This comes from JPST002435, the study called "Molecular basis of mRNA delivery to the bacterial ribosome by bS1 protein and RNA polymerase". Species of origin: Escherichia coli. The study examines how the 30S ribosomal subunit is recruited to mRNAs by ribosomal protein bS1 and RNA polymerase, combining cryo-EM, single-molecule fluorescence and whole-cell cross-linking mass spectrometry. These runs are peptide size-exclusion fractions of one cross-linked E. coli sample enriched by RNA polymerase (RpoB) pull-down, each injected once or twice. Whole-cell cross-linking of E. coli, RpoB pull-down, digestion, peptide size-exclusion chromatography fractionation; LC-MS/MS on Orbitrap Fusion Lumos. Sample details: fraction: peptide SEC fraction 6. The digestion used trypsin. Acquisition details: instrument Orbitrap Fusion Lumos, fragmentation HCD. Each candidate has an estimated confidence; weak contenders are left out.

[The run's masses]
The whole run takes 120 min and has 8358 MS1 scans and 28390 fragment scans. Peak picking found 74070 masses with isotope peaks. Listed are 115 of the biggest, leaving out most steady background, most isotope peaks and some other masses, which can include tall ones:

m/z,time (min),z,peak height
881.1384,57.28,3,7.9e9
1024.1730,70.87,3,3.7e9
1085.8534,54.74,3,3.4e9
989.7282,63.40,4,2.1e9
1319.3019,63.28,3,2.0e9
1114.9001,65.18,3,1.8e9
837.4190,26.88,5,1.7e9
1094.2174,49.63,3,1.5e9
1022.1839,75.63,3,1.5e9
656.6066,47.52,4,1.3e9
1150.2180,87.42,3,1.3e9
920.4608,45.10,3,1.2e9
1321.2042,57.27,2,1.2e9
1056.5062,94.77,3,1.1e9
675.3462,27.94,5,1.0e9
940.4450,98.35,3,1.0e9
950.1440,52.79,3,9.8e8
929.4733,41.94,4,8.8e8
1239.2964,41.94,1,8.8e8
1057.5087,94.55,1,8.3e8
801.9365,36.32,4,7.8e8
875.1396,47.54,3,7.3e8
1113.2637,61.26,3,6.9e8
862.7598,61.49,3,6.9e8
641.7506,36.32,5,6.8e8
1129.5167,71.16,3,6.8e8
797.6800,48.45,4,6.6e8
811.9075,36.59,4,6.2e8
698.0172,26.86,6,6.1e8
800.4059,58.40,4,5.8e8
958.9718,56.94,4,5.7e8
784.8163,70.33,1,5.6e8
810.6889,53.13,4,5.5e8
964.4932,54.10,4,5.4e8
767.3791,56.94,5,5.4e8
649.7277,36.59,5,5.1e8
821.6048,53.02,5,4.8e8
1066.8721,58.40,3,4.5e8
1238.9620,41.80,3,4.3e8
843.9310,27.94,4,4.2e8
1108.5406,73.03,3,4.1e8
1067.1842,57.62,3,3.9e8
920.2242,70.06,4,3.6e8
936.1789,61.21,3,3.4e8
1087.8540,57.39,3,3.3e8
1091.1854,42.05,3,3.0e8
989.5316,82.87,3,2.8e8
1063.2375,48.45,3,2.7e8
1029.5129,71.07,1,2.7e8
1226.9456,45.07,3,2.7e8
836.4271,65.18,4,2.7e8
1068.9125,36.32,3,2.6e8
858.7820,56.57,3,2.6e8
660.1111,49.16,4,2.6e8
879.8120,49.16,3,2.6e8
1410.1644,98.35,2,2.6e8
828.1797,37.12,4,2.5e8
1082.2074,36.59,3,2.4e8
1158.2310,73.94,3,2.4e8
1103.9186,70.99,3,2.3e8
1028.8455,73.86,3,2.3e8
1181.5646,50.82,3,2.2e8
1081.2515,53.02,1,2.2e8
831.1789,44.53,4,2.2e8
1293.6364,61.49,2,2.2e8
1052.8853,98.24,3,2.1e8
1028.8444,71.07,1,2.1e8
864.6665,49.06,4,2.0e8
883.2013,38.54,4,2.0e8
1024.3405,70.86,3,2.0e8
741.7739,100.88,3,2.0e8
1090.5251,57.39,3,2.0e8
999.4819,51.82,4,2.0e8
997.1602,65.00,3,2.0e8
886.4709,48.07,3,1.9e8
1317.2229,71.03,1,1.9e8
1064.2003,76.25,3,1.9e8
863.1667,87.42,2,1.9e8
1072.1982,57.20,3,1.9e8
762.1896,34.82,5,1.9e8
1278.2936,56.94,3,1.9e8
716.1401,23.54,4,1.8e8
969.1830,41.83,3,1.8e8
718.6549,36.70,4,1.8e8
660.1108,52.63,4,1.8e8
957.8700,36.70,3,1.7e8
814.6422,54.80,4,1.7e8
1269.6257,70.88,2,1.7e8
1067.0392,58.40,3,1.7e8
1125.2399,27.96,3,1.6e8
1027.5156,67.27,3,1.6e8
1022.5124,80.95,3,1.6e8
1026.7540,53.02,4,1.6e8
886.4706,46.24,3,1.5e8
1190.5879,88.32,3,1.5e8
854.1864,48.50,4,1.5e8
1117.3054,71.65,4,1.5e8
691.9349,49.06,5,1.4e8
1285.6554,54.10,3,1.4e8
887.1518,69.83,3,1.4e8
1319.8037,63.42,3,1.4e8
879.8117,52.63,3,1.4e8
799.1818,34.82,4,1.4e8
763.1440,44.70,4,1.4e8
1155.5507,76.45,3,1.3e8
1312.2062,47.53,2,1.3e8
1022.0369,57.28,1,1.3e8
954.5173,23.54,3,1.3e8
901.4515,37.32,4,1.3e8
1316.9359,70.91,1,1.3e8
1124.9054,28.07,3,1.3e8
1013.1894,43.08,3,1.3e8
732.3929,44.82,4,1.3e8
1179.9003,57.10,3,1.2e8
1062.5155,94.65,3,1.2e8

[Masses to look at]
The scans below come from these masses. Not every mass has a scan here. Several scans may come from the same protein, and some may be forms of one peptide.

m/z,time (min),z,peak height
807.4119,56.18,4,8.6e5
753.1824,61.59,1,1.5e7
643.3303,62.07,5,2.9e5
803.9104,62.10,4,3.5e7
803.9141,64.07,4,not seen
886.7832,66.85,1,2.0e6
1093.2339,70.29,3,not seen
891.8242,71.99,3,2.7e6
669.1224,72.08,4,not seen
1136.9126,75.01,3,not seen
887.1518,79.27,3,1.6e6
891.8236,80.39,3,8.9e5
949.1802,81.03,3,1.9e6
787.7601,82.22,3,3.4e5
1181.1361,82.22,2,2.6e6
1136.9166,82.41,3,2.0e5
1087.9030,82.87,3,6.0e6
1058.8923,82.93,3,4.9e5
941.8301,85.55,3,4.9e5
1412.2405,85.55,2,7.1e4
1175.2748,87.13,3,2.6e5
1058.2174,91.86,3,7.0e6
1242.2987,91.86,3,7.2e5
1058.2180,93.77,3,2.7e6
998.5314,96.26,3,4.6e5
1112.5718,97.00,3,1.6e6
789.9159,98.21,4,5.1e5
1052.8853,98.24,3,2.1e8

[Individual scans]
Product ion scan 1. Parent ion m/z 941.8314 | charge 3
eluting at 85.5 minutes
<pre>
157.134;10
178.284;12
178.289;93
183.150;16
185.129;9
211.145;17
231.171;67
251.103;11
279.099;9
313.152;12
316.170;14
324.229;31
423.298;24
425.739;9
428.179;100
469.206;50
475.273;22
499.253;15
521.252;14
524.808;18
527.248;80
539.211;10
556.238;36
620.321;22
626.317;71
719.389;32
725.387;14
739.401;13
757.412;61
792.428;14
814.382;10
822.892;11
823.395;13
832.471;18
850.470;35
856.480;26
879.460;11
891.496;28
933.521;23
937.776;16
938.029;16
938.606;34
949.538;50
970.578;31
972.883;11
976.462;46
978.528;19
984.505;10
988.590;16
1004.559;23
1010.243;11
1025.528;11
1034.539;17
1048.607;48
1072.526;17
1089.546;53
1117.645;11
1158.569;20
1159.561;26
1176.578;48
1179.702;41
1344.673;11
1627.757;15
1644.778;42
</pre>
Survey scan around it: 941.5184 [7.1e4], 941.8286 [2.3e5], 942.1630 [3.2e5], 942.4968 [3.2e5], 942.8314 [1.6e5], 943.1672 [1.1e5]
Peaks accounted for: 157.134 is a2; 185.129 is b2; 231.171 is y2; 313.152 is int PSQ; 316.170 is b3; 324.229 is int PII; 423.298 is int PIIV; 428.179 is int PSQD; 469.206 is int PANGE; 527.248 is int PSQDV; 626.317 is int PSQDVV; 739.401 is y7-H2O; 757.412 is y7; 856.480 is y8; 976.462 is b9; 1072.526 is b10-NH3; 1089.546 is b10; 1158.569 is b11-H2O; 1159.561 is b11-NH3; 1176.578 is b11; 1179.702 is y11; 1344.673 is b13; 1627.757 is b16-NH3; 1644.778 is b16
Putative peptide: ALMMSTNNILSPANGEPIIVPSQDVVL (90%)

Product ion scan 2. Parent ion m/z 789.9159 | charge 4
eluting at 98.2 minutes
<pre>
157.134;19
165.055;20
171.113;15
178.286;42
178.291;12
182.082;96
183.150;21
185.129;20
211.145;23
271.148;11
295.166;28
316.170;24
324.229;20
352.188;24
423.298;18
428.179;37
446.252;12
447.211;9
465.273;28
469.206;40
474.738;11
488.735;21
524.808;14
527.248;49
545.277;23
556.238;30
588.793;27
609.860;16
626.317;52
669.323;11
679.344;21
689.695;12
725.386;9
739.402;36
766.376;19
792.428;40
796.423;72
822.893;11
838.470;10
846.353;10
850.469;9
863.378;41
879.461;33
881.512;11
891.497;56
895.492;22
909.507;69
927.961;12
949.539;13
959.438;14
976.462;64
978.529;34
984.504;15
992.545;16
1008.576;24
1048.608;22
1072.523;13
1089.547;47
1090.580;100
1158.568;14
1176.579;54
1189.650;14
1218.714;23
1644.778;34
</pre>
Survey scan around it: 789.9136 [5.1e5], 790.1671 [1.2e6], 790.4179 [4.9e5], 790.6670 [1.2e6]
Compared with scan 1, the neutral mass is about 333.16 Da heavier. Shared peaks include scan 1's b2, b3, b9, b10, b11 and b16. Shifted by that mass: scan 1's y7 to 1090.580 (y10 here), y8 to 1189.650 (y11 here).
Peaks accounted for: 157.134 is a2; 182.082 is y1; 185.129 is b2; 295.166 is y2; 316.170 is b3; 324.229 is int PII; 352.188 is y3; 423.298 is int PIIV; 428.179 is int PSQD; 447.211 is b4; 465.273 is y4; 469.206 is int PANGE; 527.248 is int PSQDV; 626.317 is int PSQDVV; 846.353 is b8-NH3; 863.378 is b8; 959.438 is b9-NH3; 976.462 is b9; 1072.523 is b10-NH3; 1089.547 is b10; 1090.580 is y10; 1158.568 is b11-H2O; 1176.579 is b11; 1189.650 is y11; 1644.778 is b16
Putative peptide: ALMMSTNNILSPANGEPIIVPSQDVVLGLY (90%)

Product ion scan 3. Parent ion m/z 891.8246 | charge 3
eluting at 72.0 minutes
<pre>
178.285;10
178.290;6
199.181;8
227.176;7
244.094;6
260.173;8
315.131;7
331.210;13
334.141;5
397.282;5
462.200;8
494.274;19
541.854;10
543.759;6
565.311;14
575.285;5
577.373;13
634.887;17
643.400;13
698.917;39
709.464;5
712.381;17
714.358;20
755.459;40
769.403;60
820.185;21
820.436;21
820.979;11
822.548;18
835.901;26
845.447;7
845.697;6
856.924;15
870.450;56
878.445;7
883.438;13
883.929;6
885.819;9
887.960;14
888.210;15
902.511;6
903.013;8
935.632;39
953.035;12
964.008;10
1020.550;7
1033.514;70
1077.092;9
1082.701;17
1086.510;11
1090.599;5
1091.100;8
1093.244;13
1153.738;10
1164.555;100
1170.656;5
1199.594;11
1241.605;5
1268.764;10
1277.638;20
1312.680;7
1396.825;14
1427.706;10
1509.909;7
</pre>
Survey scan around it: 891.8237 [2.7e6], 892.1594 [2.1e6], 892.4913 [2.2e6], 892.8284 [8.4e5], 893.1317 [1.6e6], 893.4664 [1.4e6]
Peaks accounted for: 199.181 is a2; 227.176 is b2; 244.094 is int DQ; 260.173 is y2; 315.131 is int ADQ; 331.210 is y3; 334.141 is int FAD; 397.282 is b4; 462.200 is int FADQ; 494.274 is y4; 541.854 is b10++; 565.311 is y5; 577.373 is b11++; 634.887 is b12++; 698.917 is b13++; 712.381 is y6; 755.459 is b14++; 769.403 is y7; 820.979 is b15++; 822.548 is b8; 870.450 is y8; 885.819 is prec-H2O+++; 902.511 is b16++; 903.013 is b16++ isotope; 935.632 is b9; 953.035 is b17++; 1033.514 is y9; 1082.701 is b10; 1090.599 is b20++; 1091.100 is b20++ isotope; 1153.738 is b11; 1164.555 is y10; 1268.764 is b12; 1277.638 is y11; 1396.825 is b13; 1509.909 is b14
Putative peptide: ILGLKPTVIFADQIMYTGFAYAAR[Methyl] (90%)

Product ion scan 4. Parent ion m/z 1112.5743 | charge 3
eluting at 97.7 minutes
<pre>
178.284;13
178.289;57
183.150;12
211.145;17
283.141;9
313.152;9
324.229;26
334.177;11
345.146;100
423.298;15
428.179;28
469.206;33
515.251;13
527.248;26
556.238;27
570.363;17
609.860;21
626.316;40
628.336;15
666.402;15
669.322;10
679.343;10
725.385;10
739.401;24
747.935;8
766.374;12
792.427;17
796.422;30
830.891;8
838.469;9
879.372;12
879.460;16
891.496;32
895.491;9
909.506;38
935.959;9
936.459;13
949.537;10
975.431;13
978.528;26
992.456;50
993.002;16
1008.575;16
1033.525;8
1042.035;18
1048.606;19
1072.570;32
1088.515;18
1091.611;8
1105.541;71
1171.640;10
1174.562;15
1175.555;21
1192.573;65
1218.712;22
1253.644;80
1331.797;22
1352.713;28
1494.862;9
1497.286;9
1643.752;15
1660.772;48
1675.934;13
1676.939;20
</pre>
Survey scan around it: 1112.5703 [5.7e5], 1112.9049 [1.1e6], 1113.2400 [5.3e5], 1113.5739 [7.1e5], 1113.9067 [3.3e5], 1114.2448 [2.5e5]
Peaks accounted for: 283.141 is int PAN; 313.152 is int PSQ; 324.229 is int PII; 334.177 is int GLY; 345.146 is y2; 423.298 is int PIIV; 428.179 is int PSQD; 469.206 is int PANGE; 515.251 is y4; 527.248 is int PSQDV; 626.316 is int PSQDVV; 628.336 is y5; 879.372 is b8; 975.431 is b9-NH3; 992.456 is b9; 1088.515 is b10-NH3; 1105.541 is b10; 1174.562 is b11-H2O; 1175.555 is b11-NH3; 1192.573 is b11; 1253.644 is y11; 1352.713 is y12; 1643.752 is b16-NH3; 1660.772 is b16; 1675.934 is y15; 1676.939 is y15 isotope
Putative peptide: ALMM[Oxidation]STNNILSPANGEPIIVPSQDVVLGLYY (50%) / ALM[Oxidation]MSTNNILSPANGEPIIVPSQDVVLGLYY (40%)

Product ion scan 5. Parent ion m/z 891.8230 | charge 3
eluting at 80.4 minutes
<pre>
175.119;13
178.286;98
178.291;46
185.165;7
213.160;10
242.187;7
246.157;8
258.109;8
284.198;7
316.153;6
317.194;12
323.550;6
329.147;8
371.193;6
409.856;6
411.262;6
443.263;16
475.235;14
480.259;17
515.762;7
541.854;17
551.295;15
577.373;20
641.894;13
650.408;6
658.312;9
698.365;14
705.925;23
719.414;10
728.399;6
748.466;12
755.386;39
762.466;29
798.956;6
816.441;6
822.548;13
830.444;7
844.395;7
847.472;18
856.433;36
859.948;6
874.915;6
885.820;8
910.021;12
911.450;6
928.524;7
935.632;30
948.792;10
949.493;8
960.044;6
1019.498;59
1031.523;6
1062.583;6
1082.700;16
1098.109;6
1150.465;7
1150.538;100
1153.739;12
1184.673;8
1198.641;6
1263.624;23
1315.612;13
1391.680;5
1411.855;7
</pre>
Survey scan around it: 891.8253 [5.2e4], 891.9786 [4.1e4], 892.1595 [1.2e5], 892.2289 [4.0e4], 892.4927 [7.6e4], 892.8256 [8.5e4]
Peaks accounted for: no assignments
Putative peptide: none found

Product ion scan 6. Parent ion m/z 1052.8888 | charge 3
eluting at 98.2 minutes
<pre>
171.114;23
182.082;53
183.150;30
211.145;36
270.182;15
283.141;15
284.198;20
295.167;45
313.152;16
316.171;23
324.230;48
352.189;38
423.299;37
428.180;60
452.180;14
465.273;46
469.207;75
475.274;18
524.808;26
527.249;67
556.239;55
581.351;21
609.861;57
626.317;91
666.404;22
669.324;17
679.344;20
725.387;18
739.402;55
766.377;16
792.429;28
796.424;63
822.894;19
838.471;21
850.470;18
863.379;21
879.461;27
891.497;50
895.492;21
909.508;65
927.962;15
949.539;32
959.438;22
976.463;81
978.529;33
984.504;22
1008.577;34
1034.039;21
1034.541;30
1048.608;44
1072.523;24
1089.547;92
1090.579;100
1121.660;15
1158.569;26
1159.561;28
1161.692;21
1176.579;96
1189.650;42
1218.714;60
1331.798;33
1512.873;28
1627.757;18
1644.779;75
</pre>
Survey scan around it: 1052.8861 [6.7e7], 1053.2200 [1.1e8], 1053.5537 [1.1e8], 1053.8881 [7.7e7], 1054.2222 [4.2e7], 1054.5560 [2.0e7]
The same neutral mass as scan 2, at another charge and at about the same time. Recurring here: scan 2's b11, b16, y1, y2, y3, y4, y10 and y11.
Peaks accounted for: 182.082 is y1; 270.182 is int VLG; 283.141 is int PAN; 284.198 is int LGL; 295.167 is y2; 313.152 is int PSQ; 316.171 is b3; 324.230 is int PII; 352.189 is y3; 423.299 is int PIIV; 428.180 is int PSQD; 465.273 is y4; 469.207 is int PANGE; 527.249 is int PSQDV; 626.317 is int PSQDVV; 863.379 is b8; 959.438 is b9-NH3; 976.463 is b9; 1072.523 is b10-NH3; 1089.547 is b10; 1090.579 is y10; 1158.569 is b11-H2O; 1159.561 is b11-NH3; 1176.579 is b11; 1189.650 is y11; 1512.873 is y14; 1627.757 is b16-NH3; 1644.779 is b16
Putative peptide: ALMMSTNNILSPANGEPIIVPSQDVVLGLY (90%)

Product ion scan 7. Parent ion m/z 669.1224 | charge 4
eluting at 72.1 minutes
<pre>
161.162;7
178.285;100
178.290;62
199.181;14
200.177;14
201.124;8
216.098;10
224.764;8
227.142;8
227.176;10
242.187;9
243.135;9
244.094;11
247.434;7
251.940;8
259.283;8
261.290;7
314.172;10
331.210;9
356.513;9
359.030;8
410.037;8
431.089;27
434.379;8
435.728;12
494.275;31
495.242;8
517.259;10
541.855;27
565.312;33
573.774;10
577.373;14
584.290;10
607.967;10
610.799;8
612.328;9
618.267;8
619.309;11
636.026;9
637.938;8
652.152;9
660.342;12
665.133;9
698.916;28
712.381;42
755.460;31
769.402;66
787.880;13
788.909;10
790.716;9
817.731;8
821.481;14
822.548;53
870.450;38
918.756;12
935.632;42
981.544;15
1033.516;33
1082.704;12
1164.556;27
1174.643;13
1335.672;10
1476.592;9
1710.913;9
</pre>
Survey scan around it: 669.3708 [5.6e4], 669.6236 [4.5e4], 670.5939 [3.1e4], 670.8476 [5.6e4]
The same neutral mass as scan 3, at another charge and at about the same time. Recurring here: that scan's y3, y4, y5, y6, y7, y8, y9 and y10.
Peaks accounted for: 199.181 is a2; 201.124 is int TV; 216.098 is int DQ-CO; 227.176 is b2; 242.187 is int LK; 244.094 is int DQ; 331.210 is y3; 435.728 is y8++; 494.275 is y4; 517.259 is y9++; 541.855 is b10++; 565.312 is y5; 573.774 is y10-H2O++; 577.373 is b11++; 698.916 is b13++; 712.381 is y6; 755.460 is b14++; 769.402 is y7; 822.548 is b8; 870.450 is y8; 935.632 is b9; 981.544 is b18++; 1033.516 is y9; 1082.704 is b10; 1164.556 is y10
Putative peptide: ILGLKPTVIFADQIMYTGFAYAAR[Methyl] (85%) / another sequence or form (15%)

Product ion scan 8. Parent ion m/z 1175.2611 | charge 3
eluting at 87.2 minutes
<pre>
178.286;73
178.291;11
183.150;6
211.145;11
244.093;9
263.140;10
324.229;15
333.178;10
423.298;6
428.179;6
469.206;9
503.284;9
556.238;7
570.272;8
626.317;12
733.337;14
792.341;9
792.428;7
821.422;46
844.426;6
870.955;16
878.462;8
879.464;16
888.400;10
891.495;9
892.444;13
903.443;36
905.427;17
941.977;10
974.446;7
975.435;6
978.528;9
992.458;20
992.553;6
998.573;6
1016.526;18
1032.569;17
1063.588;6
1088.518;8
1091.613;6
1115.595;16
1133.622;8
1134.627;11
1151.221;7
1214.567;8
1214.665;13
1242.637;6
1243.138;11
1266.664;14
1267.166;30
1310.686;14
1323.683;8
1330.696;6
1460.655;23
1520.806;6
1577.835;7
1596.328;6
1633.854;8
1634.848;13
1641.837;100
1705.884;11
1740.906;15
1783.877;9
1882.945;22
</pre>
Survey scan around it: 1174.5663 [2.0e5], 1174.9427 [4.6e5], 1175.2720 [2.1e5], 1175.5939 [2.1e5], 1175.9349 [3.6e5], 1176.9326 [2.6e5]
Peaks accounted for: 183.150 is int PI-CO; 211.145 is int PI; 244.093 is int QD; 324.229 is int PII; 423.298 is int PIIV; 428.179 is int PSQD; 469.206 is int PANGE; 570.272 is y4; 626.317 is int PSQDVV; 733.337 is y5; 792.341 is b7; 821.422 is y14++; 870.955 is y15++; 888.400 is b8-NH3; 903.443 is y7; 905.427 is b8; 974.446 is b9-H2O; 975.435 is b9-NH3; 992.458 is b9; 1016.526 is y8; 1032.569 is y18++; 1115.595 is y9; 1214.665 is y10; 1266.664 is y23++; 1267.166 is y23++ isotope; 1460.655 is b14; 1641.837 is y14; 1740.906 is y15; 1783.877 is b17; 1882.945 is b18
Putative peptide: MMSTNNILSPANGEPIIVPSQDVVLGLYYMTR (90%)

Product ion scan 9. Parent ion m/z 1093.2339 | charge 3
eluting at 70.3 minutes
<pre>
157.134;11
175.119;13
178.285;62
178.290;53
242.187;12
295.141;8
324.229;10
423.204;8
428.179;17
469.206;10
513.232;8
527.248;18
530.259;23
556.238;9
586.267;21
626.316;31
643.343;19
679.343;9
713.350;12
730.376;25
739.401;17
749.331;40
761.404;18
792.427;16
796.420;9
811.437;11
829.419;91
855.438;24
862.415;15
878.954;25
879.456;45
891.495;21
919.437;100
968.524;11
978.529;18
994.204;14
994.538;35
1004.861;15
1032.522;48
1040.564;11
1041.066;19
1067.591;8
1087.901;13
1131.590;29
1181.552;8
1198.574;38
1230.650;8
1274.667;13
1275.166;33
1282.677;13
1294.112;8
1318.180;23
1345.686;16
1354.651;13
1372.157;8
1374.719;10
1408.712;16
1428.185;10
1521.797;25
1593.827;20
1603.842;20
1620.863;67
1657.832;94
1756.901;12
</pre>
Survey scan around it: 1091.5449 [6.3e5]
Peaks accounted for: 175.119 is y1; 324.229 is int PII; 423.204 is y3; 428.179 is int PSQD; 469.206 is int PANGE; 513.232 is b5-NH3; 527.248 is int PSQDV; 530.259 is b5; 586.267 is y4; 626.316 is b6-NH3; 643.343 is b6; 713.350 is b7-NH3; 730.376 is b7; 749.331 is y5; 829.419 is y14++; 855.438 is y7-CH4SO; 862.415 is y6; 878.954 is y15++; 879.456 is y15++ isotope; 919.437 is y7; 968.524 is y8-CH4SO; 1032.522 is y8; 1040.564 is y18++; 1041.066 is y18++ isotope; 1067.591 is y9-CH4SO; 1131.590 is y9; 1181.552 is b12-NH3; 1198.574 is b12; 1230.650 is y10; 1274.667 is y23++; 1275.166 is y23++ isotope; 1318.180 is y24++; 1345.686 is y11; 1374.719 is y25++; 1408.712 is b14; 1521.797 is b15; 1593.827 is y14-CH4SO; 1603.842 is b16-NH3; 1620.863 is b16; 1657.832 is y14; 1756.901 is y15
Putative peptide: STNNILSPANGEPIIVPSQDVVLGLYYM[Oxidation]TR (99%)

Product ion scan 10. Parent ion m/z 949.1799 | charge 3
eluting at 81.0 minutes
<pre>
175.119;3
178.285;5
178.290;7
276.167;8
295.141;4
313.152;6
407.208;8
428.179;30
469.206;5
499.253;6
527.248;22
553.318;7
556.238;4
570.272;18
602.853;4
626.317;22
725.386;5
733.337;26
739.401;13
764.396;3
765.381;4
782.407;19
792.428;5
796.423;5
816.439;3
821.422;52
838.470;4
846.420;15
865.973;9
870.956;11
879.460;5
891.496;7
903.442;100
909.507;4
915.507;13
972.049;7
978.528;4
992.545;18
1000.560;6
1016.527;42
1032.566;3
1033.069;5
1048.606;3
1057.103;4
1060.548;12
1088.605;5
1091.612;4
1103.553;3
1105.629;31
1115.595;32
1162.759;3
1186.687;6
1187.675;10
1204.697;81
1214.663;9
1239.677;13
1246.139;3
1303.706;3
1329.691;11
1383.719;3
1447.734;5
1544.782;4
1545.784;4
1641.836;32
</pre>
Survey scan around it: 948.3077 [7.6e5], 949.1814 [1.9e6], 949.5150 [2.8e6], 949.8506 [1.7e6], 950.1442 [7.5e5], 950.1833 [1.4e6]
Compared with scan 8, this peptide measures about 678.24 Da lighter. Shared peaks include scan 8's y7, y8, y9, y10, y14, y14++, y15++ and y18++. Moved by the same mass: scan 8's b14 to 782.407 (b8 here), b17 to 1105.629 (b11 here), b18 to 1204.697 (b12 here).
Peaks accounted for: 175.119 is y1; 276.167 is y2; 295.141 is int PSQ-H2O; 313.152 is int PSQ; 407.208 is y3; 428.179 is int PSQD; 469.206 is int PANGE; 527.248 is int PSQDV; 570.272 is y4; 626.317 is int PSQDVV; 733.337 is y5; 764.396 is b8-H2O; 765.381 is b8-NH3; 782.407 is b8; 821.422 is y14++; 846.420 is y6; 870.956 is y15++; 879.460 is b9; 903.442 is y7; 992.545 is b10; 1016.527 is y8; 1032.566 is y18++; 1033.069 is y18++ isotope; 1088.605 is b11-NH3; 1105.629 is b11; 1115.595 is y9; 1186.687 is b12-H2O; 1187.675 is b12-NH3; 1204.697 is b12; 1214.663 is y10; 1329.691 is y11; 1544.782 is y13; 1545.784 is y13 isotope; 1641.836 is y14
Putative peptide: ILSPANGEPIIVPSQDVVLGLYYMTR (99%)

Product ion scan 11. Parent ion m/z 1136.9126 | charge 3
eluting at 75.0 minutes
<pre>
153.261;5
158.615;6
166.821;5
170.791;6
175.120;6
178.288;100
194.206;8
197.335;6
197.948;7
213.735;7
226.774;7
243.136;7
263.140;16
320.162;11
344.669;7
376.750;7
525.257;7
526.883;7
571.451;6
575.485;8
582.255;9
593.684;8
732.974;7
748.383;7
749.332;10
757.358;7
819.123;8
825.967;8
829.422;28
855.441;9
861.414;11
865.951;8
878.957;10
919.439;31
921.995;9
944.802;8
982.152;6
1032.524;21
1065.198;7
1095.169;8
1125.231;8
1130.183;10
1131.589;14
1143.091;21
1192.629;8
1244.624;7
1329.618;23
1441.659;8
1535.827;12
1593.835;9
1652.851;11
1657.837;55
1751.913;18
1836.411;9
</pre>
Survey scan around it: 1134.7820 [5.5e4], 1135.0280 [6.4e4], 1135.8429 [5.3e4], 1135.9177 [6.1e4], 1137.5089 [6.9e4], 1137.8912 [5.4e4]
Relative to scan 9, this peptide measures about 131.04 Da heavier. The peaks in common include that scan's y1, y5, y7, y8, y9, y14, y14++ and y15++. Moved by the same mass: that scan's b7 to 861.414 (b8 here), b12 to 1329.618 (b13 here), b15 to 1652.851 (b16 here), b16 to 1751.913 (b17 here).
Peaks accounted for: 175.120 is y1; 749.332 is y5; 757.358 is b7-NH3; 829.422 is y14++; 855.441 is y7-CH4SO; 861.414 is b8; 878.957 is y15++; 919.439 is y7; 1032.524 is y8; 1131.589 is y9; 1329.618 is b13; 1593.835 is y14-CH4SO; 1652.851 is b16; 1657.837 is y14; 1751.913 is b17
Putative peptide: MSTNNILSPANGEPIIVPSQDVVLGLYYM[Oxidation]TR (90%)

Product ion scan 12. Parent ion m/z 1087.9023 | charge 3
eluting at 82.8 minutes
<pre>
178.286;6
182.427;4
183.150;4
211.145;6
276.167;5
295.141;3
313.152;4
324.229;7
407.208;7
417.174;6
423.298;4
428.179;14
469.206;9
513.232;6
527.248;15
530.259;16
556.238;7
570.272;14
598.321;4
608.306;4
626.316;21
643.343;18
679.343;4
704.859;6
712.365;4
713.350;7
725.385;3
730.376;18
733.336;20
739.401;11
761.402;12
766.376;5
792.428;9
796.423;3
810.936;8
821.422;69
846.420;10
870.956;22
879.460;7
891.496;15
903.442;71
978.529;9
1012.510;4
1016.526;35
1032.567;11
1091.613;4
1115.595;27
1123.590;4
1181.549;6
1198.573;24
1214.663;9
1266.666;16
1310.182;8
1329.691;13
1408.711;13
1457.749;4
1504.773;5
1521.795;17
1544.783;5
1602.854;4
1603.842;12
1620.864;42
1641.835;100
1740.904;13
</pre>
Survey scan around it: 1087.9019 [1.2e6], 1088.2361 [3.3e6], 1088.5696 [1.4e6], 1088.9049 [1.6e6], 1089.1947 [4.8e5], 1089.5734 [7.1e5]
Against scan 9, the neutral mass is about 15.99 Da lighter. The peaks in common include that scan's b5, b6, b7, b12, b14, b15 and b16. Moved by the same mass: that scan's y3 to 407.208, y4 to 570.272, y5 to 733.336, y6 to 846.420, y7 to 903.442.
Peaks accounted for: 183.150 is int PI-CO; 211.145 is int PI; 276.167 is y2; 295.141 is int PSQ-H2O; 313.152 is int PSQ; 324.229 is int PII; 407.208 is y3; 417.174 is b4; 423.298 is int PIIV; 428.179 is int PSQD; 469.206 is int PANGE; 513.232 is b5-NH3; 527.248 is int PSQDV; 530.259 is b5; 570.272 is y4; 626.316 is b6-NH3; 643.343 is b6; 712.365 is b7-H2O; 713.350 is b7-NH3; 730.376 is b7; 733.336 is y5; 821.422 is y14++; 846.420 is y6; 870.956 is y15++; 903.442 is y7; 1012.510 is b10; 1016.526 is y8; 1032.567 is y18++; 1115.595 is y9; 1181.549 is b12-NH3; 1198.573 is b12; 1214.663 is y10; 1266.666 is y23++; 1310.182 is y24++; 1329.691 is y11; 1408.711 is b14; 1457.749 is y12; 1504.773 is b15-NH3; 1521.795 is b15; 1544.783 is y13; 1602.854 is b16-H2O; 1603.842 is b16-NH3; 1620.864 is b16; 1641.835 is y14; 1740.904 is y15
Putative peptide: STNNILSPANGEPIIVPSQDVVLGLYYMTR (99%)

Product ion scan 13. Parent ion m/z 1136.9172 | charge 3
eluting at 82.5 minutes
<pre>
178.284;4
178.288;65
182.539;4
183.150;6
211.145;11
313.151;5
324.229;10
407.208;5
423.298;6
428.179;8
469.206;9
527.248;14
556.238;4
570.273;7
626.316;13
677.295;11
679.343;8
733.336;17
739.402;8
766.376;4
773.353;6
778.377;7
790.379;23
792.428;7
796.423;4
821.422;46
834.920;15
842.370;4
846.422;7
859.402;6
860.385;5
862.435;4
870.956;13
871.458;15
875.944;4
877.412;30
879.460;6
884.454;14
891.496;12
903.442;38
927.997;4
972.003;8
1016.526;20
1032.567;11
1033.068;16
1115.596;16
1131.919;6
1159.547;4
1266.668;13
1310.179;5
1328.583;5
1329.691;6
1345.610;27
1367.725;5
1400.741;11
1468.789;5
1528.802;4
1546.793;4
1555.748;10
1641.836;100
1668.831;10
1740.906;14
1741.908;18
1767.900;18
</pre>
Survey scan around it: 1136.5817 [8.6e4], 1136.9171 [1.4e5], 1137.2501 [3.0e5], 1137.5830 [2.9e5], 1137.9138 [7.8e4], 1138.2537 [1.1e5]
Compared with scan 8, the neutral mass is about 115.03 Da lighter. Recurring here: scan 8's y8, y9, y14, y14++, y15, y15++, y18++ and y23++. Shifted by that mass: that scan's b7 to 677.295 (b6 here), b8 to 790.379 (b7 here), b9 to 877.412 (b8 here), b14 to 1345.610 (b13 here), b17 to 1668.831 (b16 here).
Peaks accounted for: 183.150 is int PI-CO; 211.145 is int PI; 313.151 is int PSQ; 324.229 is int PII; 407.208 is y3; 423.298 is int PIIV; 428.179 is int PSQD; 469.206 is int PANGE; 527.248 is int PSQDV; 570.273 is y4; 626.316 is int PSQDVV; 677.295 is b6; 733.336 is y5; 773.353 is b7-NH3; 790.379 is b7; 821.422 is y14++; 846.422 is y6; 859.402 is b8-H2O; 860.385 is b8-NH3; 862.435 is y15-NH3++; 870.956 is y15++; 871.458 is y15++ isotope; 877.412 is b8; 903.442 is y7; 1016.526 is y8; 1032.567 is y18++; 1033.068 is y18++ isotope; 1115.596 is y9; 1159.547 is b11; 1266.668 is y23++; 1310.179 is y24++; 1328.583 is b13-NH3; 1329.691 is y11; 1345.610 is b13; 1528.802 is y28-NH3++; 1555.748 is b15; 1641.836 is y14; 1668.831 is b16; 1740.906 is y15; 1741.908 is y15 isotope; 1767.900 is b17
Putative peptide: M[Oxidation]STNNILSPANGEPIIVPSQDVVLGLYYMTR (99%)

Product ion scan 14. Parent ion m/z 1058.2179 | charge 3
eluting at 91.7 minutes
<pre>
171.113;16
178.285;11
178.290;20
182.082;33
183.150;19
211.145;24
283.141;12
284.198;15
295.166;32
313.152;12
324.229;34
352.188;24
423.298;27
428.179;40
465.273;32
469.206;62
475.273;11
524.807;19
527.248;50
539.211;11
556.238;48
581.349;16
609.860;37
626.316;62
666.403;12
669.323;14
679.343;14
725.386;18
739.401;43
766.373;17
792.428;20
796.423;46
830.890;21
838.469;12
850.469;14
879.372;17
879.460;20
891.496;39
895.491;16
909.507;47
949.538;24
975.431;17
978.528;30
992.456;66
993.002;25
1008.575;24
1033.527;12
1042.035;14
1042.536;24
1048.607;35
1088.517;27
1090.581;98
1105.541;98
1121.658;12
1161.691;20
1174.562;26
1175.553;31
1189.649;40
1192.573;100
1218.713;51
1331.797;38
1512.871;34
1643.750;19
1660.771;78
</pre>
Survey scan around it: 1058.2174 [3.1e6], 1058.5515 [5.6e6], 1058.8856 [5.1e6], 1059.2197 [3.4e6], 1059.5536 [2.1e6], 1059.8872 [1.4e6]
Peaks accounted for: 182.082 is y1; 283.141 is int PAN; 284.198 is int LGL; 295.166 is y2; 313.152 is int PSQ; 324.229 is int PII; 352.188 is y3; 423.298 is int PIIV; 428.179 is int PSQD; 465.273 is y4; 469.206 is int PANGE; 527.248 is int PSQDV; 626.316 is int PSQDVV; 879.372 is b8; 975.431 is b9-NH3; 992.456 is b9; 1088.517 is b10-NH3; 1090.581 is y10; 1105.541 is b10; 1174.562 is b11-H2O; 1175.553 is b11-NH3; 1189.649 is y11; 1192.573 is b11; 1512.871 is y14; 1643.750 is b16-NH3; 1660.771 is b16
Putative peptide: ALMM[Oxidation]STNNILSPANGEPIIVPSQDVVLGLY (45%) / ALM[Oxidation]MSTNNILSPANGEPIIVPSQDVVLGLY (40%)

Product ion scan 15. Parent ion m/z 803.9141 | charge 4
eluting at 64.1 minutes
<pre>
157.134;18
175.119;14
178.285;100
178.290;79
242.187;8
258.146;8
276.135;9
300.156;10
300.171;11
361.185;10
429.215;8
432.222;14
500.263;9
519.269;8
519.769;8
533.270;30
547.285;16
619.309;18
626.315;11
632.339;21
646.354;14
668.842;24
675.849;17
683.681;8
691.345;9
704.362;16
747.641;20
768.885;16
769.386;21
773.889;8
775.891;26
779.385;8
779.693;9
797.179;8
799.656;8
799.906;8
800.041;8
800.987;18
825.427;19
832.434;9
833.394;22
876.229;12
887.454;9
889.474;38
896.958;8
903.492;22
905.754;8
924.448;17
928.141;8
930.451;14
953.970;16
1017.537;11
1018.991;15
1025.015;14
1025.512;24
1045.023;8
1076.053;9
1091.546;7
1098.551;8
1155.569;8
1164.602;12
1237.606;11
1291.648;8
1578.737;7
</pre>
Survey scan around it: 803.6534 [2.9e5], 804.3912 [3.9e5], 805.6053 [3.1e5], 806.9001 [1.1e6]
Peaks accounted for: 175.119 is y1; 258.146 is int SGL; 300.156 is int AEV; 361.185 is y3; 432.222 is y4; 500.263 is y10-H2O++; 519.269 is b9++; 519.769 is b9++ isotope; 533.270 is y5; 619.309 is b11++; 632.339 is y6; 668.842 is b12++; 683.681 is b18+++; 704.362 is b13++; 775.891 is b14++; 799.656 is prec-NH3++++; 799.906 is prec-NH3++++ isotope; 832.434 is b15++; 887.454 is b16-H2O++; 889.474 is y9; 1017.537 is y10; 1025.015 is b18++; 1025.512 is b18++ isotope; 1091.546 is b10-NH3; 1098.551 is b19++; 1164.602 is y11; 1237.606 is b11
Putative peptide: KHEIISEAEAEVAE[Methyl]IQEQFQSGLVTAGER (40%) / KHEIISEAEAEVAEIQE[Methyl]QFQSGLVTAGER (40%) / another sequence or form (20%)

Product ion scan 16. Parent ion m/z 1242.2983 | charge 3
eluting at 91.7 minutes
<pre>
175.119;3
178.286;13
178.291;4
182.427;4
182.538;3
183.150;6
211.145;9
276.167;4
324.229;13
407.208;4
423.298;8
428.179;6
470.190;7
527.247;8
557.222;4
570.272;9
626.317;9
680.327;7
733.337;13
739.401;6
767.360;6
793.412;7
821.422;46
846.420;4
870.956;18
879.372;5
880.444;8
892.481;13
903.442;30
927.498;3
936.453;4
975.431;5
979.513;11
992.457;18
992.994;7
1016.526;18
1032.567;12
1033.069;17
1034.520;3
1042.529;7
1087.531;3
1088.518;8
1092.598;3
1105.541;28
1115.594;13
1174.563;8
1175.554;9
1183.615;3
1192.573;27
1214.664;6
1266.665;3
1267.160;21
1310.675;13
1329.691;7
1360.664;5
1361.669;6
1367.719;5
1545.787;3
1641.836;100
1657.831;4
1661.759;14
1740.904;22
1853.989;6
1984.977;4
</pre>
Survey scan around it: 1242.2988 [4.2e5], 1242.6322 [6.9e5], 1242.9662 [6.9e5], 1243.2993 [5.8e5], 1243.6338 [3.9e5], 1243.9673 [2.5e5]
Relative to scan 13, the neutral mass is about 316.14 Da heavier. Shared peaks include that scan's y8, y9, y11, y14, y14++, y15, y15++ and y18++. Shifted by that mass: scan 13's b13 to 1661.759 (b16 here), b16 to 1984.977 (b19 here).
Peaks accounted for: 175.119 is y1; 183.150 is int PI-CO; 211.145 is int PI; 276.167 is y2; 324.229 is int PII; 407.208 is y3; 423.298 is int PIIV; 428.179 is int PSQD; 470.190 is int PAN[Deamidated]GE; 527.247 is int PSQDV; 570.272 is y4; 626.317 is int PSQDVV; 733.337 is y5; 821.422 is y14++; 846.420 is y6; 870.956 is y15++; 879.372 is b8; 903.442 is y7; 927.498 is y16++; 975.431 is b9-NH3; 992.457 is b9; 1016.526 is y8; 1032.567 is y18++; 1033.069 is y18++ isotope; 1087.531 is b10-H2O; 1088.518 is b10-NH3; 1105.541 is b10; 1115.594 is y9; 1174.563 is b11-H2O; 1175.554 is b11-NH3; 1192.573 is b11; 1214.664 is y10; 1267.160 is y23++; 1310.675 is y24++; 1329.691 is y11; 1360.664 is b13; 1361.669 is b13 isotope; 1641.836 is y14; 1661.759 is b16; 1740.904 is y15; 1853.989 is y16; 1984.977 is b19
Putative peptide: ALMM[Oxidation]STNNILSPAN[Deamidated]GEPIIVPSQDVVLGLYYMTR (55%) / ALM[Oxidation]MSTNNILSPAN[Deamidated]GEPIIVPSQDVVLGLYYMTR (40%)

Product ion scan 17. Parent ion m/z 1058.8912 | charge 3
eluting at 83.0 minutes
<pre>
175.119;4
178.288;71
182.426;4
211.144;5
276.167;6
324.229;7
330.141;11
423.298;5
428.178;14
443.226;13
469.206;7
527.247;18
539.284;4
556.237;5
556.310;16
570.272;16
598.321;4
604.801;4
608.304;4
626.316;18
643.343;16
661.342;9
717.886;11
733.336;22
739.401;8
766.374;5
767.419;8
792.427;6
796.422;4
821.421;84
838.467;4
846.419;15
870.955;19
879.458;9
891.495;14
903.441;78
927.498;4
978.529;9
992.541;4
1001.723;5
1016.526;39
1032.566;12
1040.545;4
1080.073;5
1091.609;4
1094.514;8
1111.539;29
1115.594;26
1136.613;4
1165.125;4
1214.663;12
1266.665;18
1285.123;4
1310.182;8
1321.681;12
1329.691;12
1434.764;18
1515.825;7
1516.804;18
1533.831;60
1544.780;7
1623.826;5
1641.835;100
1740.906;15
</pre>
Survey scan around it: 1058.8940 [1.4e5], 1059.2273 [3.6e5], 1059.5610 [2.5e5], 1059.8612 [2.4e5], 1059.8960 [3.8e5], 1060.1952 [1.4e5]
Against scan 12, this peptide measures about 87.03 Da lighter. The peaks in common include that scan's y13, y14, y14++, y15, y15++, y18++, y23++ and y24++. Moved by the same mass: that scan's b4 to 330.141 (b3 here), b5 to 443.226 (b4 here), b6 to 556.310 (b5 here), b7 to 643.343 (b6 here), b12 to 1111.539 (b11 here).
Peaks accounted for: 175.119 is y1; 211.144 is int PI; 276.167 is y2; 324.229 is int PII; 330.141 is b3; 423.298 is int PIIV; 428.178 is int PSQD; 443.226 is b4; 469.206 is int PANGE; 527.247 is int PSQDV; 539.284 is b5-NH3; 556.310 is b5; 570.272 is y4; 626.316 is b6-NH3; 643.343 is b6; 733.336 is y5; 821.421 is y14++; 846.419 is y6; 870.955 is y15++; 903.441 is y7; 927.498 is y16++; 1016.526 is y8; 1032.566 is y18++; 1094.514 is b11-NH3; 1111.539 is b11; 1115.594 is y9; 1214.663 is y10; 1266.665 is y23++; 1310.182 is y24++; 1321.681 is b13; 1329.691 is y11; 1434.764 is b14; 1515.825 is b15-H2O; 1516.804 is b15-NH3; 1533.831 is b15; 1544.780 is y13; 1623.826 is y14-H2O; 1641.835 is y14; 1740.906 is y15
Putative peptide: TNNILSPANGEPIIVPSQDVVLGLYYMTR (99%)

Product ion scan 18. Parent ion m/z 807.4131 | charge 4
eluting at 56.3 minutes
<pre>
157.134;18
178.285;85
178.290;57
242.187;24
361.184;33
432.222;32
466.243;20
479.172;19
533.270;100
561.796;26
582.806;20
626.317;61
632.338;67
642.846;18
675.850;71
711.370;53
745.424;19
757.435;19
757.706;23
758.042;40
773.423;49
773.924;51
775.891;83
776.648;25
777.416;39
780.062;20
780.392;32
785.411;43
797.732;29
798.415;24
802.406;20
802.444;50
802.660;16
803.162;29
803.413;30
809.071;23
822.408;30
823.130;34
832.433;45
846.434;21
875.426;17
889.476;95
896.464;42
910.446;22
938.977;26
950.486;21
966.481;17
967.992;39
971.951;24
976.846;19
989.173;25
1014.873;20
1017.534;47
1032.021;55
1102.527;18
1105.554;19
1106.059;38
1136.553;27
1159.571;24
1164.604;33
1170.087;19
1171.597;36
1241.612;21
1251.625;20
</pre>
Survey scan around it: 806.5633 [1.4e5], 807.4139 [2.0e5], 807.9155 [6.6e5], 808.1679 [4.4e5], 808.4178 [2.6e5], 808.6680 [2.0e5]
Peaks accounted for: 361.184 is y3; 432.222 is y4; 533.270 is y5; 561.796 is b10++; 582.806 is y11++; 626.317 is b11++; 632.338 is y6; 675.850 is b12++; 711.370 is b13++; 745.424 is y7; 775.891 is b14++; 780.062 is b20+++; 780.392 is b20+++ isotope; 785.411 is y8-NH3; 802.444 is y8; 803.162 is prec-NH3++++; 803.413 is prec-NH3++++ isotope; 809.071 is b21+++; 832.433 is b15++; 889.476 is y9; 896.464 is b16++; 938.977 is y17++; 967.992 is b17++; 1017.534 is y10; 1032.021 is b18++; 1105.554 is b19++; 1106.059 is b19++ isotope; 1164.604 is y11; 1241.612 is b22++; 1251.625 is b11
Putative peptide: KHEIISE[Methyl]AEAEVAEIQE[Methyl]QFQSGLVTAGER (25%) / KHE[Methyl]IISEAEAEVAEIQE[Methyl]QFQSGLVTAGER (25%) / KHEIISEAE[Methyl]AEVAEIQE[Methyl]QFQSGLVTAGER (25%) / another sequence or form (25%)

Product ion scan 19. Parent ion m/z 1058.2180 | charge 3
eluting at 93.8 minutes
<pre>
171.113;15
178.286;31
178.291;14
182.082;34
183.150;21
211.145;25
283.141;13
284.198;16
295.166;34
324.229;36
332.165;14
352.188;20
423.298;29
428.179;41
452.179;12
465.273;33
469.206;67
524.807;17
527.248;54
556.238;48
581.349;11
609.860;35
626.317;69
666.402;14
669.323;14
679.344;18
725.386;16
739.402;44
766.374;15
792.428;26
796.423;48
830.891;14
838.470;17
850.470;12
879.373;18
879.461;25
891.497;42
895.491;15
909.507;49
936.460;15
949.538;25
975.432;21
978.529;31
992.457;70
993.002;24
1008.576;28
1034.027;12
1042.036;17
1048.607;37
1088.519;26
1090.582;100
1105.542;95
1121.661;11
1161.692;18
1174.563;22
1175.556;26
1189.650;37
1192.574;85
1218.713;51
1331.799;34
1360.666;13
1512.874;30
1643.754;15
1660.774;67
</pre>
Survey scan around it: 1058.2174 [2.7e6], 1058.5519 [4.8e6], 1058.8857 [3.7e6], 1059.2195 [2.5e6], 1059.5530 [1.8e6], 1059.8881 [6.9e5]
Compared with scan 6, the neutral mass is about 15.99 Da heavier. The peaks in common include scan 6's y1, y2, y3, y4, y10, y11 and y14. Moved by the same mass: scan 6's b3 to 332.165, b8 to 879.373, b9 to 992.457, b10 to 1105.542, b11 to 1192.574.
Peaks accounted for: 182.082 is y1; 283.141 is int PAN; 284.198 is int LGL; 295.166 is y2; 324.229 is int PII; 332.165 is b3; 352.188 is y3; 423.298 is int PIIV; 428.179 is int PSQD; 465.273 is y4; 469.206 is int PANGE; 527.248 is int PSQDV; 626.317 is int PSQDVV; 879.373 is b8; 975.432 is b9-NH3; 992.457 is b9; 1088.519 is b10-NH3; 1090.582 is y10; 1105.542 is b10; 1174.563 is b11-H2O; 1175.556 is b11-NH3; 1189.650 is y11; 1192.574 is b11; 1360.666 is b13; 1512.874 is y14; 1643.754 is b16-NH3; 1660.774 is b16
Putative peptide: ALM[Oxidation]MSTNNILSPANGEPIIVPSQDVVLGLY (80%) / ALMM[Oxidation]STNNILSPANGEPIIVPSQDVVLGLY (10%)

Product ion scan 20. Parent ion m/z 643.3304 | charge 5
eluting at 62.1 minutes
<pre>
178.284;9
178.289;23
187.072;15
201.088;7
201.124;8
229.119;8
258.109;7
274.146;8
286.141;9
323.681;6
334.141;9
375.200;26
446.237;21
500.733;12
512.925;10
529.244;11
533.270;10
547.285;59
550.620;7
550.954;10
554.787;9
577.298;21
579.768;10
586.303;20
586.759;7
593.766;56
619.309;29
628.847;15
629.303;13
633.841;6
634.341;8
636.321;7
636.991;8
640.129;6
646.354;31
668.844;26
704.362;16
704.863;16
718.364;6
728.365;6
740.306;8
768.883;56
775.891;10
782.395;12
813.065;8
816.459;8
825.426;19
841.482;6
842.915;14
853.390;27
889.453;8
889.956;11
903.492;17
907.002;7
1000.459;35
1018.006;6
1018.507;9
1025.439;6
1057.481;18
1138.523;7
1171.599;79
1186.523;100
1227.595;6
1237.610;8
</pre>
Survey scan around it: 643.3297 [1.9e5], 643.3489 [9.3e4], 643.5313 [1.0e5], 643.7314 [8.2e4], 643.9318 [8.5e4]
Peaks accounted for: 274.146 is y5++; 323.681 is y6++; 375.200 is y3; 446.237 is y4; 512.925 is b14+++; 547.285 is y5; 550.620 is b15+++; 550.954 is b15+++ isotope; 554.787 is b10++; 619.309 is b11++; 636.321 is b17+++; 646.354 is y6; 668.844 is b12++; 704.362 is b13++; 704.863 is b13++ isotope; 718.364 is y13++; 768.883 is b14++; 782.395 is y14++; 816.459 is y8; 825.426 is b15++; 889.453 is b16++; 889.956 is b16++ isotope; 903.492 is y9; 1018.006 is b18++; 1018.507 is b18++ isotope; 1227.595 is b22++; 1237.610 is b11
Putative peptide: KHEIISEAEAEVAEIQEQFQSGLVTAGE[Methyl]R (85%) / another sequence or form (15%)

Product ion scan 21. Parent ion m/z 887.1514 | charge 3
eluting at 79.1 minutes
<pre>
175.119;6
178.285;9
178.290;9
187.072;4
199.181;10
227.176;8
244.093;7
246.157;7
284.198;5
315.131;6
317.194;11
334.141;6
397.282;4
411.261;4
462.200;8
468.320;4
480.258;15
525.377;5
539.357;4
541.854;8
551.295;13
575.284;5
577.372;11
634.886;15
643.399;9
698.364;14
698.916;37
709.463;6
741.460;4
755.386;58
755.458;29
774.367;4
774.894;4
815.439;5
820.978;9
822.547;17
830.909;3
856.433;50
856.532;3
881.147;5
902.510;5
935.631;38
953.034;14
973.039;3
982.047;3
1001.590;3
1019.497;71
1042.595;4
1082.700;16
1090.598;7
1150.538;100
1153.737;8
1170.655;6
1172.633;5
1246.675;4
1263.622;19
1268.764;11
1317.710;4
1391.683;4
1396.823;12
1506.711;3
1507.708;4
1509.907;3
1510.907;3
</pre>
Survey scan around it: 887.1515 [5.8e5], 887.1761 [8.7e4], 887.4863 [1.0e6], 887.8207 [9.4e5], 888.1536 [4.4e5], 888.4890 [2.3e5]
Against scan 3, the neutral mass is about 14.02 Da lighter. Shared peaks include that scan's b13, b13++, b14, b14++, b15++, b16++, b17++ and b20++. Shifted by that mass: that scan's y2 to 246.157, y3 to 317.194, y4 to 480.258, y5 to 551.295, y6 to 698.364.
Peaks accounted for: 175.119 is y1; 187.072 is int AD; 199.181 is a2; 227.176 is b2; 244.093 is int DQ; 246.157 is y2; 284.198 is b3; 315.131 is int ADQ; 317.194 is y3; 334.141 is int FAD; 397.282 is b4; 411.261 is int PTVI; 462.200 is int FADQ; 468.320 is b9++; 480.258 is y4; 525.377 is b5; 541.854 is b10++; 551.295 is y5; 577.372 is b11++; 634.886 is b12++; 698.364 is y6; 698.916 is b13++; 755.386 is y7; 755.458 is b14++; 820.978 is b15++; 822.547 is b8; 856.433 is y8; 881.147 is prec-H2O+++; 902.510 is b16++; 935.631 is b9; 953.034 is b17++; 973.039 is b18-NH3++; 1019.497 is y9; 1082.700 is b10; 1090.598 is b20++; 1150.538 is y10; 1153.737 is b11; 1263.622 is y11; 1268.764 is b12; 1391.683 is y12; 1396.823 is b13; 1506.711 is y13; 1507.708 is y13 isotope; 1509.907 is b14; 1510.907 is b14 isotope
Putative peptide: ILGLKPTVIFADQIMYTGFAYAAR (99%)

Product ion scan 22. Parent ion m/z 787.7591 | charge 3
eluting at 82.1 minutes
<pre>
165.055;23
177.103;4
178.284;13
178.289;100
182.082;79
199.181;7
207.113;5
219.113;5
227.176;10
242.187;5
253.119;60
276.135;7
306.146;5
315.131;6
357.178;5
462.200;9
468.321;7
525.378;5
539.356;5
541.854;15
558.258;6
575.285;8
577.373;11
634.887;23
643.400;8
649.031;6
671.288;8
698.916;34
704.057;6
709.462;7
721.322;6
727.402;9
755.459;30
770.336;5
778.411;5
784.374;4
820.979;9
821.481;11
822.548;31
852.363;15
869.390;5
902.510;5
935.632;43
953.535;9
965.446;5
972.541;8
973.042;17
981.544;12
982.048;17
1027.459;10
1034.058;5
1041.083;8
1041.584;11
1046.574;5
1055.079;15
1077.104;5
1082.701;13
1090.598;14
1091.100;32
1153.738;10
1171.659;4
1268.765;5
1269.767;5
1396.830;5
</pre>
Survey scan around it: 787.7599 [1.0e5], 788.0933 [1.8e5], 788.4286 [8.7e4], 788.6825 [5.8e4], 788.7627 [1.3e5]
Against scan 21, the neutral mass is about 298.18 Da lighter. The peaks in common include that scan's b12, b12++, b13, b13++, b14++, b15++, b16++ and b20++. Shifted by that mass: that scan's y4 to 182.082 (y1 here), y5 to 253.119 (y2 here), y8 to 558.258 (y5 here), y9 to 721.322 (y6 here), y10 to 852.363 (y7 here).
Peaks accounted for: 182.082 is y1; 199.181 is a2; 219.113 is int FA; 227.176 is b2; 242.187 is int LK; 253.119 is y2; 276.135 is int GFA; 306.146 is int TGF; 315.131 is int ADQ; 357.178 is int DQI; 462.200 is int FADQ; 468.321 is b9++; 525.378 is b5; 541.854 is b10++; 558.258 is y5; 577.373 is b11++; 634.887 is b12++; 698.916 is b13++; 721.322 is y6; 755.459 is b14++; 820.979 is b15++; 821.481 is b15++ isotope; 822.548 is b8; 852.363 is y7; 902.510 is b16++; 935.632 is b9; 965.446 is y8; 972.541 is b18-H2O++; 973.042 is b18-H2O++ isotope; 981.544 is b18++; 982.048 is b18++ isotope; 1046.574 is b19-NH3++; 1055.079 is b19++; 1082.701 is b10; 1090.598 is b20++; 1091.100 is b20++ isotope; 1153.738 is b11; 1268.765 is b12; 1269.767 is b12 isotope; 1396.830 is b13
Putative peptide: ILGLKPTVIFADQIMYTGFAY (99%)

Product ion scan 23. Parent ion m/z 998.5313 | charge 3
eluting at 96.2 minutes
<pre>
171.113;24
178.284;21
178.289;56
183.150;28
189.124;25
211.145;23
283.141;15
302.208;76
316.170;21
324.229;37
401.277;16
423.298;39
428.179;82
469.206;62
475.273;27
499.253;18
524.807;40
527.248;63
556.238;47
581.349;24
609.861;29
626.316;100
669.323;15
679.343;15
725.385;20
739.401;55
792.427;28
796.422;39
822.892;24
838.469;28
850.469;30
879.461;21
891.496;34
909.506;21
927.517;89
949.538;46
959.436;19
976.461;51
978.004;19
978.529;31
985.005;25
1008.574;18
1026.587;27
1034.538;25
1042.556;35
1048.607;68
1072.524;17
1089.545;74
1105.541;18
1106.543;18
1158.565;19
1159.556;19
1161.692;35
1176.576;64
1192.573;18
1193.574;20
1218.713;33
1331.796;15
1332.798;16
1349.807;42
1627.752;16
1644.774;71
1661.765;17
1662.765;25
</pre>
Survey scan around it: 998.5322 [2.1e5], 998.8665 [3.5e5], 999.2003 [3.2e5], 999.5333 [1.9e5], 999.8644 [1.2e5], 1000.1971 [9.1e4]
Compared with scan 2, this peptide measures about 163.06 Da lighter. The peaks in common include scan 2's b3, b9, b10, b11 and b16. Moved by the same mass: scan 2's y3 to 189.124 (y2 here), y4 to 302.208 (y3 here), y10 to 927.517 (y9 here), y11 to 1026.587 (y10 here).
Peaks accounted for: 171.113 is y2-H2O; 189.124 is y2; 283.141 is int PAN; 302.208 is y3; 316.170 is b3; 324.229 is int PII; 401.277 is y4; 423.298 is int PIIV; 428.179 is int PSQD; 469.206 is int PANGE; 527.248 is int PSQDV; 626.316 is int PSQDVV; 909.506 is y9-H2O; 927.517 is y9; 959.436 is b9-NH3; 976.461 is b9; 1008.574 is y10-H2O; 1026.587 is y10; 1072.524 is b10-NH3; 1089.545 is b10; 1158.565 is b11-H2O; 1159.556 is b11-NH3; 1176.576 is b11; 1331.796 is y13-H2O; 1332.798 is y13-H2O isotope; 1349.807 is y13; 1627.752 is b16-NH3; 1644.774 is b16
Putative peptide: ALMMSTNNILSPANGEPIIVPSQDVVLGL (90%)

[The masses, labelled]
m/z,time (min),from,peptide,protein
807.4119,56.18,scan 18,KHEIISE[Methyl]AEAEVAEIQE[Methyl]QFQSGLVTAGER (only a guess),"rpoC, if the peptide is right"
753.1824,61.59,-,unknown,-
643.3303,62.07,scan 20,KHEIISEAEAEVAEIQEQFQSGLVTAGE[Methyl]R,rpoC
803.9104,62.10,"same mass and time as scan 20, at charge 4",KHEIISEAEAEVAEIQEQFQSGLVTAGE[Methyl]R,rpoC
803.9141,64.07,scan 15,KHEIISEAEAEVAE[Methyl]IQEQFQSGLVTAGER (only a guess),"rpoC, if the peptide is right"
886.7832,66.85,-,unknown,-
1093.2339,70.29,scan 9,STNNILSPANGEPIIVPSQDVVLGLYYM[Oxidation]TR,rpoC
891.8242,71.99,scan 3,ILGLKPTVIFADQIMYTGFAYAAR[Methyl],rpoC
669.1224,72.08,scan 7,ILGLKPTVIFADQIMYTGFAYAAR[Methyl],rpoC
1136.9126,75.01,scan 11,MSTNNILSPANGEPIIVPSQDVVLGLYYM[Oxidation]TR,rpoC
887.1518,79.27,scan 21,ILGLKPTVIFADQIMYTGFAYAAR,rpoC
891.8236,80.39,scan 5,unknown,-
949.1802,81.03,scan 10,ILSPANGEPIIVPSQDVVLGLYYMTR,rpoC
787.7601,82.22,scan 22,ILGLKPTVIFADQIMYTGFAY,rpoC
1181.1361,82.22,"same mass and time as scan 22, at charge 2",ILGLKPTVIFADQIMYTGFAY,rpoC
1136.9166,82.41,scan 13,M[Oxidation]STNNILSPANGEPIIVPSQDVVLGLYYMTR,rpoC
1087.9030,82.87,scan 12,STNNILSPANGEPIIVPSQDVVLGLYYMTR,rpoC
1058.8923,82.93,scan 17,TNNILSPANGEPIIVPSQDVVLGLYYMTR,rpoC
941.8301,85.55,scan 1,ALMMSTNNILSPANGEPIIVPSQDVVL,rpoC
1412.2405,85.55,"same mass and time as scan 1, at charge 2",ALMMSTNNILSPANGEPIIVPSQDVVL,rpoC
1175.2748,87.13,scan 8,MMSTNNILSPANGEPIIVPSQDVVLGLYYMTR,rpoC
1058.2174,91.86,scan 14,ALMM[Oxidation]STNNILSPANGEPIIVPSQDVVLGLY (site uncertain),rpoC
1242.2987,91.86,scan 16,ALMM[Oxidation]STNNILSPAN[Deamidated]GEPIIVPSQDVVLGLYYMTR (site uncertain),rpoC
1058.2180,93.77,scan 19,ALM[Oxidation]MSTNNILSPANGEPIIVPSQDVVLGLY (site uncertain),rpoC
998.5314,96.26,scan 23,ALMMSTNNILSPANGEPIIVPSQDVVLGL,rpoC
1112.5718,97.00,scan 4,ALMM[Oxidation]STNNILSPANGEPIIVPSQDVVLGLYY (site uncertain),rpoC
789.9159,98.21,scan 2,ALMMSTNNILSPANGEPIIVPSQDVVLGLY,rpoC
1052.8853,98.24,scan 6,ALMMSTNNILSPANGEPIIVPSQDVVLGLY,rpoC

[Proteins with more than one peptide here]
- Scans 1, 2, 3, 4, 6, 7, 8, 9, 10, 11, 12, 13, 14, 16, 17, 19, 20, 21, 22 and 23: 13 peptides of DNA-directed RNA polymerase subunit beta' (rpoC, P0A8T8). These scans cover residues 482-515, 611-634 and 650-678 of its 1407 residues. Scans 15 and 18 may belong here too.